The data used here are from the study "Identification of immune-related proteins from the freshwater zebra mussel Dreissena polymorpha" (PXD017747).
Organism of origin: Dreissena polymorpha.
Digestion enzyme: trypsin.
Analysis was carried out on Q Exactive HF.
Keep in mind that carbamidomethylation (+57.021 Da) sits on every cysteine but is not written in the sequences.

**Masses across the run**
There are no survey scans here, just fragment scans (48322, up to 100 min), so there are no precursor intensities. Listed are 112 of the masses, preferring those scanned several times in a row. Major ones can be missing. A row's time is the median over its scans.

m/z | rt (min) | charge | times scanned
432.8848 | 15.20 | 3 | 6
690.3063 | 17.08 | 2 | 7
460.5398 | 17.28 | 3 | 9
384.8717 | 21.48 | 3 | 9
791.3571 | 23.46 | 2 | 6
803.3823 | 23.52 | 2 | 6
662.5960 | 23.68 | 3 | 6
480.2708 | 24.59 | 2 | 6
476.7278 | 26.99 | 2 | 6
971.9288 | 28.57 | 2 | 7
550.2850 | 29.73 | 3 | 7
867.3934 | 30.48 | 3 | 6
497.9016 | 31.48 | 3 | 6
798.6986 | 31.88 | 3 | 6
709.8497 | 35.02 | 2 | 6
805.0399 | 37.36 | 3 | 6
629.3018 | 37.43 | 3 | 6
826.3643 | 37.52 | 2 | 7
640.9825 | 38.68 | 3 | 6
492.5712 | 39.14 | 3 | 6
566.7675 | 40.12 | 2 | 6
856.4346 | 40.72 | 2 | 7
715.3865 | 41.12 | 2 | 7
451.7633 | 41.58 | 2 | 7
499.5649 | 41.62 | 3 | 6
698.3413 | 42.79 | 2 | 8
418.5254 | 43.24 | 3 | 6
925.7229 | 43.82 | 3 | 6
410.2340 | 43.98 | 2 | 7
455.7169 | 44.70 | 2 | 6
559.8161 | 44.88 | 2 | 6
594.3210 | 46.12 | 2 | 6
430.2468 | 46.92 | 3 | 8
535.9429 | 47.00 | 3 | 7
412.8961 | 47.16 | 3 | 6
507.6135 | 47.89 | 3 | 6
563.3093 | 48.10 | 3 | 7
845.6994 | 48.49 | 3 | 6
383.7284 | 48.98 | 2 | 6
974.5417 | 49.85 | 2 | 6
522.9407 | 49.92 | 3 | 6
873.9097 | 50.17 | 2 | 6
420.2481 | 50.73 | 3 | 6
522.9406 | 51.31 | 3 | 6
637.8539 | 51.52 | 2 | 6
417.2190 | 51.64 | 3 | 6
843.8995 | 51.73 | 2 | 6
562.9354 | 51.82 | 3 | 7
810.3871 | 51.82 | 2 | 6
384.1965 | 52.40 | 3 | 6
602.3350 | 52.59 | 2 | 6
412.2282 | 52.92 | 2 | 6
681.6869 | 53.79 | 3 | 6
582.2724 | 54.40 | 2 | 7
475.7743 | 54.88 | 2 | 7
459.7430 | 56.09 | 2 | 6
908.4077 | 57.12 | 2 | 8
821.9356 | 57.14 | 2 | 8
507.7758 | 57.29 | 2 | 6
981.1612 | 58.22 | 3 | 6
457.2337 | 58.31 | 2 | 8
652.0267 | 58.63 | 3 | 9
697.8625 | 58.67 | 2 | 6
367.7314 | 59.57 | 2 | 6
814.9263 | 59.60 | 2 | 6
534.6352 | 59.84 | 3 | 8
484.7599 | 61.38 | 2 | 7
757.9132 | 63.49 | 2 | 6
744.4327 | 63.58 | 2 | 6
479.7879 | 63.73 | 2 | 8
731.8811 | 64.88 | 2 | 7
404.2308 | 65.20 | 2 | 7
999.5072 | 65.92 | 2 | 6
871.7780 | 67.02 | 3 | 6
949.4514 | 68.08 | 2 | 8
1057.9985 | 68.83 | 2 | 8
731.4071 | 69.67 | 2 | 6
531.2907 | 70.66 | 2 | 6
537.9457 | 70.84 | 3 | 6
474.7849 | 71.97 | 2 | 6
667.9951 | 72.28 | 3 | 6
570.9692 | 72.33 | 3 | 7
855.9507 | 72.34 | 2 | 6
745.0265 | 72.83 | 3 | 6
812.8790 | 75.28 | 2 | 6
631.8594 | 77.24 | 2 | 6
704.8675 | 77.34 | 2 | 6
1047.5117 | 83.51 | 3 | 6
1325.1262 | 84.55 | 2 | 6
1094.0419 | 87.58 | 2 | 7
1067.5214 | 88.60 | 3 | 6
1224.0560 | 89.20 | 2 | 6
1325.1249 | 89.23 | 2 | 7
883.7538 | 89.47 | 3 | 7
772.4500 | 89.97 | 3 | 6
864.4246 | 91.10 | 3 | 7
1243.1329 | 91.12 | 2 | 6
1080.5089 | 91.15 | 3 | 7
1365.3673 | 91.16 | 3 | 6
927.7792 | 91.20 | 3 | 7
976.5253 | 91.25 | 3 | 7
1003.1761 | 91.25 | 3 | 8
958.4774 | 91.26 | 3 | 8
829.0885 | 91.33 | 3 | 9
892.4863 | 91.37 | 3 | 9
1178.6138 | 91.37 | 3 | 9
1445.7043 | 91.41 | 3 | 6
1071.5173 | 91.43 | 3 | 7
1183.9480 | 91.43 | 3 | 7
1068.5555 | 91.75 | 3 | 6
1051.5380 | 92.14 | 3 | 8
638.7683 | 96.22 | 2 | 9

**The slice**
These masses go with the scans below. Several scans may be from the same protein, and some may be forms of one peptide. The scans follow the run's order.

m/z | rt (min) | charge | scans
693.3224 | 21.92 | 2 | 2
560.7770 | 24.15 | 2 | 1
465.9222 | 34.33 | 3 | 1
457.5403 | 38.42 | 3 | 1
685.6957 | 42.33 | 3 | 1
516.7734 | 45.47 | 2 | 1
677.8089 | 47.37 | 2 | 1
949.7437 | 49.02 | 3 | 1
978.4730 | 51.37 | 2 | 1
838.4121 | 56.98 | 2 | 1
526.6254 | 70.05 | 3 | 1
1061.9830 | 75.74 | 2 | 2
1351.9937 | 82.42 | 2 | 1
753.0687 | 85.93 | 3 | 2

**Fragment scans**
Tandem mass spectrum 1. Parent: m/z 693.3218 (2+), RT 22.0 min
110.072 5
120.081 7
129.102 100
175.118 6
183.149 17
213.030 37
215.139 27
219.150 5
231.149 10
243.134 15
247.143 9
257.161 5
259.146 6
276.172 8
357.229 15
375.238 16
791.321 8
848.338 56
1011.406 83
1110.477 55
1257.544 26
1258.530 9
Call: unassigned

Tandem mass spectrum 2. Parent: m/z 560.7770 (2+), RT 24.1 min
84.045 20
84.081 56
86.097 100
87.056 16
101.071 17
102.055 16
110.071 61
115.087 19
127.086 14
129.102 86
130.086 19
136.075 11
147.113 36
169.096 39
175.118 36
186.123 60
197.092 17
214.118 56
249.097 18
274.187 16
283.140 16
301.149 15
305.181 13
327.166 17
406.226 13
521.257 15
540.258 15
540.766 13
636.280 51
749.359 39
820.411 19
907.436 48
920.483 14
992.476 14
Call: VNSALDDTSAK
Assignment confidence: near certain
From: C1q domain-containing protein (DPMN_138144, A0A9D4JFC2)
Peaks accounted for: 84.081 is immonium K-17; 86.097 is immonium L/I; 87.056 is immonium N; 129.102 is y1-18; 130.086 is y1-17; 147.113 is y1; 186.123 is a2; 197.092 is b2-17; 214.118 is b2; 283.140 is b3-18; 301.149 is b3; 305.181 is y3; 406.226 is y4; 521.257 is y5; 636.280 is y6; 749.359 is y7; 820.411 is y8; 907.436 is y9

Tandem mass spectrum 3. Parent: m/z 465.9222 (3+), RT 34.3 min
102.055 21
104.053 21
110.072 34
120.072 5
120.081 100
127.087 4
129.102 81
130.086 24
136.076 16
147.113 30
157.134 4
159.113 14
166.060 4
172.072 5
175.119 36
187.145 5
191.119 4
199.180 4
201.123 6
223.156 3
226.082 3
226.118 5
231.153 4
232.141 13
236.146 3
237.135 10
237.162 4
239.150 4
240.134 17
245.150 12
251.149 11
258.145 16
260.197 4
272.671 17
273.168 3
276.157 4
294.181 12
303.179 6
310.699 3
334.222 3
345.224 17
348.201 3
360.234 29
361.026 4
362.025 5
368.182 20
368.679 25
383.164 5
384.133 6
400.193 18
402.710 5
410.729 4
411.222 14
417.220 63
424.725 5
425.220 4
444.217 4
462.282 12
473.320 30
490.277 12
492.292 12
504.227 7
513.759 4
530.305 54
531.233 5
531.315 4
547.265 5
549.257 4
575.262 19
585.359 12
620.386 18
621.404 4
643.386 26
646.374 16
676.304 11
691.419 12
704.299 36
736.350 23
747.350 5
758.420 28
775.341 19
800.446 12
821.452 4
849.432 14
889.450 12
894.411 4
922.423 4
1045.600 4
Call: QKLHMDIINQR
Assignment confidence: near certain
From: C1q domain-containing protein (DPMN_138144, A0A9D4JFC2)
Peaks accounted for: 104.053 is immonium M; 110.072 is immonium H; 120.081 is b2-18^2; 175.119 is y1; 223.156 is LH-28 internal; 239.150 is b2-18; 240.134 is b2-17; 245.150 is b4-18^2; 251.149 is LH internal; 303.179 is y2; 368.182 is b6-18^2; 368.679 is b6-17^2; 384.133 is HMD internal; 400.193 is y3-17; 417.220 is y3; 424.725 is b7-18^2; 425.220 is b7-17^2; 490.277 is b8^2; 513.759 is y8^2; 530.305 is y4; 643.386 is y5; 736.350 is b6-17; 758.420 is y6; 849.432 is b7-17; 889.450 is y7
Likely interfering peptide: MRDTAEAFLGRK, charge 3, m/z 465.58; its peaks: 147.113 is y1; 360.234 is y3; 473.320 is y4; 504.227 is b4; 575.262 is b5; 620.386 is y5; 704.299 is b6; 775.341 is b7

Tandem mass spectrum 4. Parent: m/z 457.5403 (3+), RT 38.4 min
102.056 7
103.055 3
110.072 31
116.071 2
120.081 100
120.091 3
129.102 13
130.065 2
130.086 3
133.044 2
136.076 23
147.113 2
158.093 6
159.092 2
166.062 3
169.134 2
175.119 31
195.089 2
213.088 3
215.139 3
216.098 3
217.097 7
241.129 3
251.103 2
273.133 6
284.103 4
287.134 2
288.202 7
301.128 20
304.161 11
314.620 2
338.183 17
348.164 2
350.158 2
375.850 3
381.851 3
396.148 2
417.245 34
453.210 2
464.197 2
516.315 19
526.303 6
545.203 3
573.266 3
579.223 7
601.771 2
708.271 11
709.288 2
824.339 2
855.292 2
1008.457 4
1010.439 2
Call: YHYDEM[Oxidation]VLER
Assignment confidence: near certain
From: C1q domain-containing protein (DPMN_138144, A0A9D4JFC2)
Peaks accounted for: 102.056 is immonium E; 110.072 is immonium H; 136.076 is immonium Y; 158.093 is y1-17; 175.119 is y1; 273.133 is a2; 287.134 is y2-17; 301.128 is b2; 304.161 is y2; 417.245 is y3; 464.197 is b3; 516.315 is y4; 545.203 is HYDE internal; 579.223 is b4; 708.271 is b5; 855.292 is b6

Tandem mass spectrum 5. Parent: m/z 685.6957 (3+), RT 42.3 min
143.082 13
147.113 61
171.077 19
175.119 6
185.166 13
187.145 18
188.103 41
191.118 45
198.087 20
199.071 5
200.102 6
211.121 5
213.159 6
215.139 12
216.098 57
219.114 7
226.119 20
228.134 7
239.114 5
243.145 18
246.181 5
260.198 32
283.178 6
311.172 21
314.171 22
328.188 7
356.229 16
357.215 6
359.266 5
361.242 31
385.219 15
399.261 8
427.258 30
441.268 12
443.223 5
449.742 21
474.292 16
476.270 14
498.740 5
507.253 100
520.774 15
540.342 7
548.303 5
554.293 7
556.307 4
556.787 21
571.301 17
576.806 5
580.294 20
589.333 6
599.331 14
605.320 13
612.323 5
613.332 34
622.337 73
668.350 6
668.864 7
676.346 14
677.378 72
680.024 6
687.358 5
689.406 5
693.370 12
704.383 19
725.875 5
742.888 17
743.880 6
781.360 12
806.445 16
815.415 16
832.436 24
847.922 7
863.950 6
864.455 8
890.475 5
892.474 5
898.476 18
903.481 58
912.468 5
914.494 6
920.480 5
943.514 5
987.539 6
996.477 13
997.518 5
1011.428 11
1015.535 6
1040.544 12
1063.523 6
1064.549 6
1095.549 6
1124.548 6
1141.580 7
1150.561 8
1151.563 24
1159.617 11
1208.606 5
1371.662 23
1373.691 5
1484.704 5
Call: NTLNKITETHAQVEDTLK
Assignment confidence: near certain
From: Uncharacterized protein (DPMN_144284, A0A9D4GFB3)
Peaks accounted for: 147.113 is y1; 188.103 is a2; 198.087 is b2-18; 199.071 is b2-17; 216.098 is b2; 260.198 is y2; 311.172 is b3-18; 356.229 is LNK internal; 361.242 is y3; 443.223 is b4; 476.270 is y4; 520.774 is y9^2; 554.293 is b5-17; 571.301 is y10^2; 576.806 is b10^2; 605.320 is y5; 612.323 is b11^2; 676.346 is b12^2; 680.024 is p-17^3; 687.358 is y6-17; 704.383 is y6; 725.875 is b13^2; 742.888 is y13^2; 815.415 is y7-17; 832.436 is y7; 847.922 is b15^2; 863.950 is y15^2; 864.455 is y15^2 isotope; 903.481 is y8; 914.494 is b8; 920.480 is y16^2; 997.518 is b9-18; 1015.535 is b9; 1040.544 is y9; 1124.548 is y10-17; 1141.580 is y10; 1371.662 is y12

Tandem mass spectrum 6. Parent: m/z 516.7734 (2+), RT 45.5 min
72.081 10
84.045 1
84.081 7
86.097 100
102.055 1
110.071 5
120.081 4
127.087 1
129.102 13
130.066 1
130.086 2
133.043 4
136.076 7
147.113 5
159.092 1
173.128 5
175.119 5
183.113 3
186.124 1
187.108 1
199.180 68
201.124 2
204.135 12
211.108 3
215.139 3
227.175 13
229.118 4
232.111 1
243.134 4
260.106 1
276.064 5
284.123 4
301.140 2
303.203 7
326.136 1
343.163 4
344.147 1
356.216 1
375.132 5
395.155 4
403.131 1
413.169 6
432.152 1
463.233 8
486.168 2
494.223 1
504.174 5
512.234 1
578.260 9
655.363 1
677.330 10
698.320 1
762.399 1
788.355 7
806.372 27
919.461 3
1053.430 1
Call: LIEVDCVGK
Assignment confidence: near certain
From: ADF-H domain-containing protein (DPMN_093835, A0A9D4R2Y1)
Peaks accounted for: 72.081 is immonium V; 84.045 is immonium E-18; 84.081 is immonium K-17; 86.097 is immonium L/I; 102.055 is immonium E; 129.102 is y1-18; 130.086 is y1-17; 133.043 is immonium C(cam); 147.113 is y1; 186.124 is y2-18; 187.108 is y2-17; 199.180 is a2; 201.124 is EV-28 internal; 204.135 is y2; 211.108 is EV-18 internal; 215.139 is IE-28 internal; 227.175 is b2; 229.118 is EV internal; 232.111 is CV-28 internal; 243.134 is IE internal; 260.106 is CV internal; 276.064 is DC internal; 303.203 is y3; 326.136 is EVD-18 internal; 344.147 is EVD internal; 356.216 is b3; 375.132 is VDC internal; 432.152 is DCVG internal; 463.233 is y4; 504.174 is EVDC internal; 578.260 is y5; 677.330 is y6; 788.355 is y7-18; 806.372 is y7; 919.461 is y8

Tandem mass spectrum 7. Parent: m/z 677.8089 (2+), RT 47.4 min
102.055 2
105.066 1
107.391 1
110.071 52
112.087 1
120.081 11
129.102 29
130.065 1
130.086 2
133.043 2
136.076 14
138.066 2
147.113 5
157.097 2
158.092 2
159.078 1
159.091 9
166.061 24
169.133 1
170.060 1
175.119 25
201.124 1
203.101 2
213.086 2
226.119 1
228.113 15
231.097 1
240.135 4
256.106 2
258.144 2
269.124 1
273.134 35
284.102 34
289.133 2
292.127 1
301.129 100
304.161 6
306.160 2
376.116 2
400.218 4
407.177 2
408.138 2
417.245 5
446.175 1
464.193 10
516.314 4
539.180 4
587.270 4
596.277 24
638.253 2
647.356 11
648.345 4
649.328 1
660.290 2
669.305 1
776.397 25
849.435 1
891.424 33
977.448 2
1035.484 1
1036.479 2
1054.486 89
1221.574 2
Compared with scan 4, this peptide measures about 16.00 Da lighter. Shared peaks include scan 4's b2, b3, y1, y2, y3 and y4.
Call: YHYDEMVLER
Assignment confidence: near certain
From: C1q domain-containing protein (DPMN_138144, A0A9D4JFC2)
Peaks accounted for: 102.055 is immonium E; 110.071 is immonium H; 112.087 is immonium R-17; 136.076 is immonium Y; 158.092 is y1-17; 175.119 is y1; 273.134 is a2; 301.129 is b2; 304.161 is y2; 376.116 is DEM internal; 400.218 is y3-17; 408.138 is YDE internal; 417.245 is y3; 464.193 is b3; 516.314 is y4; 539.180 is YDEM internal; 587.270 is y9-18^2; 596.277 is y9^2; 647.356 is y5; 776.397 is y6; 891.424 is y7; 1036.479 is y8-18; 1054.486 is y8

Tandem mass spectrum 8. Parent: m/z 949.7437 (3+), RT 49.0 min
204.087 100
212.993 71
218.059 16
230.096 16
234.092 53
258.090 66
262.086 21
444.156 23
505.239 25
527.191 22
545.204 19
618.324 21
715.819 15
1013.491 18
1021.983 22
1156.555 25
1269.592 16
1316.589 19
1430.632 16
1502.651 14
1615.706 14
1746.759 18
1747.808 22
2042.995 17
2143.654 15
Call: CTPCGETPVVMNANCGSGSHLINSER
Assignment confidence: very likely
From: Uncharacterized protein (DPMN_012695, A0A9D4N6H0)
Peaks accounted for: 234.092 is a2; 262.086 is b2; 505.239 is y4; 618.324 is y5; 715.819 is y13^2; 1156.555 is y11; 1316.589 is y12; 1430.632 is y13; 1615.706 is y15; 1746.759 is y16

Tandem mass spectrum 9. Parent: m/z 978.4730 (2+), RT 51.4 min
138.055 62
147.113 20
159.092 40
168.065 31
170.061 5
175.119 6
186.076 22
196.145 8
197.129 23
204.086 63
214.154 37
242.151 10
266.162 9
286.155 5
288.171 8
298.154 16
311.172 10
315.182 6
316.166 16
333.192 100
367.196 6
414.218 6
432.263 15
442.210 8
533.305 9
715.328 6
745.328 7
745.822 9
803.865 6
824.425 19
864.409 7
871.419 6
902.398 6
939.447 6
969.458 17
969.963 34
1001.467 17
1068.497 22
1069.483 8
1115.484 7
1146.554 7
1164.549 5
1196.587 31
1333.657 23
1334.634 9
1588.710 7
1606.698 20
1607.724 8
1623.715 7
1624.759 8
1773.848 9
Call: QISMYHKEDGSFTVWK
Assignment confidence: likely
Peaks accounted for: 147.113 is y1; 159.092 is immonium W; 214.154 is a2; 242.151 is b2; 266.162 is HK internal; 286.155 is VW internal; 311.172 is b3-18; 315.182 is y2-18; 316.166 is y2-17; 333.192 is y2; 432.263 is y3; 442.210 is b4-18; 533.305 is y4; 803.865 is b14-17^2; 824.425 is y7; 871.419 is b7-17; 939.447 is y8; 969.458 is p-18^2; 969.963 is p-17^2; 1068.497 is y9; 1115.484 is b9-17; 1196.587 is y10; 1333.657 is y11; 1606.698 is b14-17; 1623.715 is b14

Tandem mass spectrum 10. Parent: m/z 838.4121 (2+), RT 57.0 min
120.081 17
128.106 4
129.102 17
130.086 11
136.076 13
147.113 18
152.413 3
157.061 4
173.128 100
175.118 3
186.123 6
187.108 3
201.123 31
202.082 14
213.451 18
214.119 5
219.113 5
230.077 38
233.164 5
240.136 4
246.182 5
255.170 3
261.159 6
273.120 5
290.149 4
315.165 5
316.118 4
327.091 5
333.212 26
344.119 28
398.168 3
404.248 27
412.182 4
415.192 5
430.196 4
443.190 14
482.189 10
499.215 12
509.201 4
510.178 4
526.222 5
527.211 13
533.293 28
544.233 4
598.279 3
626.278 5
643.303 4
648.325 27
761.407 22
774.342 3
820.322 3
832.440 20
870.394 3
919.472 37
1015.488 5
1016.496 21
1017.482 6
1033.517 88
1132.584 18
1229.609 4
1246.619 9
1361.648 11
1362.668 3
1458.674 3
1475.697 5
Call: SINDNVNSALDEASVK
Assignment confidence: near certain
From: a variant or close relative of C1q domain-containing protein (DPMN_138144, A0A9D4JFC2)
Peaks accounted for: 129.102 is y1-18; 130.086 is y1-17; 147.113 is y1; 173.128 is a2; 186.123 is NV-28 internal; 187.108 is SV internal; 201.123 is b2; 202.082 is NS internal; 214.119 is NV internal; 230.077 is ND internal; 246.182 is y2; 273.120 is NSA internal; 315.165 is b3; 333.212 is y3; 344.119 is NDN internal; 404.248 is y4; 412.182 is b4-18; 415.192 is NVNS internal; 430.196 is b4; 443.190 is NDNV internal; 526.222 is b5-18; 527.211 is b5-17; 533.293 is y5; 544.233 is b5; 626.278 is b6-17; 643.303 is b6; 648.325 is y6; 761.407 is y7; 832.440 is y8; 919.472 is y9; 1016.496 is y10-17; 1033.517 is y10; 1132.584 is y11; 1229.609 is y12-17; 1246.619 is y12; 1361.648 is y13; 1458.674 is y14-17; 1475.697 is y14

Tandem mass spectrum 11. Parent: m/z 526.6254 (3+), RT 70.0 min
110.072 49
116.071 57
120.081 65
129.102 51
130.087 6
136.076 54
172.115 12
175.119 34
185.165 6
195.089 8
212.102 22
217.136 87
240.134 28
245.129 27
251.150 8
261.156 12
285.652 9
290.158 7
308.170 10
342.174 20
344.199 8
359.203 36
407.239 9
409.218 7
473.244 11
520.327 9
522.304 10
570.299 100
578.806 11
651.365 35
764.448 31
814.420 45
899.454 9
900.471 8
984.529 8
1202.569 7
Call: MIVIHGIPFPNPSR
Assignment confidence: near certain
From: Galectin (DPMN_096048, A0A9D4L801)
Peaks accounted for: 110.072 is immonium H; 120.081 is immonium F; 175.119 is y1; 195.089 is HG internal; 212.102 is PN internal; 217.136 is a2; 245.129 is b2; 251.150 is IH internal; 285.652 is y5^2; 308.170 is IHG internal; 342.174 is y3-17; 344.199 is b3; 359.203 is y3; 407.239 is VIHG internal; 473.244 is y4; 570.299 is y5; 651.365 is b6; 764.448 is b7; 814.420 is y7; 984.529 is y9

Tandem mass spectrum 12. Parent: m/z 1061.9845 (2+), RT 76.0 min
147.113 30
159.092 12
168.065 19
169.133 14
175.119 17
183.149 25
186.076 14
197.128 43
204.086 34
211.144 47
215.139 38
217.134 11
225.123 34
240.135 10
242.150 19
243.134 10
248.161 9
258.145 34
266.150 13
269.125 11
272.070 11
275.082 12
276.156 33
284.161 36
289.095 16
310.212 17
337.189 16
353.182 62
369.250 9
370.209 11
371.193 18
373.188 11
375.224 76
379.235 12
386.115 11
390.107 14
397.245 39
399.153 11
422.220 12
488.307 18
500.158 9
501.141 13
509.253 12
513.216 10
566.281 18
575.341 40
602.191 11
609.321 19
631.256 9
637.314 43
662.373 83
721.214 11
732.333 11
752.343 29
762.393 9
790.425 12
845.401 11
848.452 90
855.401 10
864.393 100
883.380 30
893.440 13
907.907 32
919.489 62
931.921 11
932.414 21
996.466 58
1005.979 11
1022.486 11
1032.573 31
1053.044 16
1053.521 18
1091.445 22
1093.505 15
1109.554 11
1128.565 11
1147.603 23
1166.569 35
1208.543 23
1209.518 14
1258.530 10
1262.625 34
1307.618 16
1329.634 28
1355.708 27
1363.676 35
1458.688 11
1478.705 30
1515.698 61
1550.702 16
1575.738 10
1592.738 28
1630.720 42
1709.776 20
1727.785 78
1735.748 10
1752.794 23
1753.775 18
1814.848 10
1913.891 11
Call: ELQCNDTDDLAWSSIVEK
Assignment confidence: near certain
From: ADF-H domain-containing protein (DPMN_093835, A0A9D4R2Y1)
Peaks accounted for: 147.113 is y1; 159.092 is immonium W; 215.139 is a2; 225.123 is b2-18; 243.134 is b2; 258.145 is y2-18; 276.156 is y2; 353.182 is b3-18; 371.193 is b3; 375.224 is y3; 390.107 is CND internal; 488.307 is y4; 513.216 is b4-18; 575.341 is y5; 662.373 is y6; 848.452 is y7; 919.489 is y8; 931.921 is y16-18^2; 932.414 is y16-17^2; 1032.573 is y9; 1147.603 is y10; 1262.625 is y11; 1363.676 is y12; 1478.705 is y13; 1592.738 is y14; 1735.748 is y15-17
Likely interfering peptide: EAPFQNEVDAEMLASGCVR, charge 2, m/z 1061.98; its peaks: 175.119 is y1; 762.393 is y7; 893.440 is y8; 1208.543 is y11; 1307.618 is y12; 1550.702 is y14

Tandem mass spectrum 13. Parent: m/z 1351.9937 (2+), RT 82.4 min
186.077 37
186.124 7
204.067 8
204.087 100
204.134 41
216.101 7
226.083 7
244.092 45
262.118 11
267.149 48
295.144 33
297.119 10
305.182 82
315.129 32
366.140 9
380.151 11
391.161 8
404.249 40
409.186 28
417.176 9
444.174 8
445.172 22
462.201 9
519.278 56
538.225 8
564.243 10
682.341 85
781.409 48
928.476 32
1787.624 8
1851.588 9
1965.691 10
Call: no confident match

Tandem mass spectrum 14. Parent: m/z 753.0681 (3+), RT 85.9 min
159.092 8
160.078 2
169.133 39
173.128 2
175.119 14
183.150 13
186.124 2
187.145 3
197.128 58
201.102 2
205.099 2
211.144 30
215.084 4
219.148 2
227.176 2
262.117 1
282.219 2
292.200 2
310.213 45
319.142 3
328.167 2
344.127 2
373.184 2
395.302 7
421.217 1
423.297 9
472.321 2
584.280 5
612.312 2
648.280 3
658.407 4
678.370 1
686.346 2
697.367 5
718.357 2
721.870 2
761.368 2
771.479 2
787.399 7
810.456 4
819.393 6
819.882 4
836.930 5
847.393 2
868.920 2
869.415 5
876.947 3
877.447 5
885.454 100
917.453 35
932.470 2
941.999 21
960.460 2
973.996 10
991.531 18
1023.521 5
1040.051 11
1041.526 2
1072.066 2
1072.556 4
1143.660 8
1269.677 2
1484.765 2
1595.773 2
Call: no reliable match

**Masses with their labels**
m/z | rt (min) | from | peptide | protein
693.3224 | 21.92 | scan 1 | unknown | -
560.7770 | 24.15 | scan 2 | VNSALDDTSAK | C1q domain-containing protein (A0A9D4JFC2)
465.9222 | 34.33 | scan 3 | QKLHMDIINQR | C1q domain-containing protein (A0A9D4JFC2)
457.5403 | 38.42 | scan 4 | YHYDEM[Oxidation]VLER | C1q domain-containing protein (A0A9D4JFC2)
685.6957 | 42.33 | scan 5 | NTLNKITETHAQVEDTLK | Uncharacterized protein (A0A9D4GFB3)
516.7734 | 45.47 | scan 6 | LIEVDCVGK | ADF-H domain-containing protein (A0A9D4R2Y1)
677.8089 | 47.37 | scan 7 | YHYDEMVLER | C1q domain-containing protein (A0A9D4JFC2)
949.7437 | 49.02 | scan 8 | CTPCGETPVVMNANCGSGSHLINSER | Uncharacterized protein (A0A9D4N6H0)
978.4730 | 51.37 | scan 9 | QISMYHKEDGSFTVWK (uncertain) | -
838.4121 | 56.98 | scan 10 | SINDNVNSALDEASVK | a variant or close relative of C1q domain-containing protein (A0A9D4JFC2)
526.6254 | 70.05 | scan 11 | MIVIHGIPFPNPSR | Galectin (A0A9D4L801)
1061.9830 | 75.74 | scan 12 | ELQCNDTDDLAWSSIVEK | ADF-H domain-containing protein (A0A9D4R2Y1)
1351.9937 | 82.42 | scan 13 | unknown | -
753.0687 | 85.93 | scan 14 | unknown | -

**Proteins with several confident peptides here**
- Scans 2, 3, 4, 7 and 10: 4 peptides of C1q domain-containing protein (DPMN_138144, A0A9D4JFC2) or of its close relatives.
- Scans 6 and 12: 2 peptides of ADF-H domain-containing protein (DPMN_093835, A0A9D4R2Y1). These scans cover residues 56-64 and 138-155 of its 161 residues.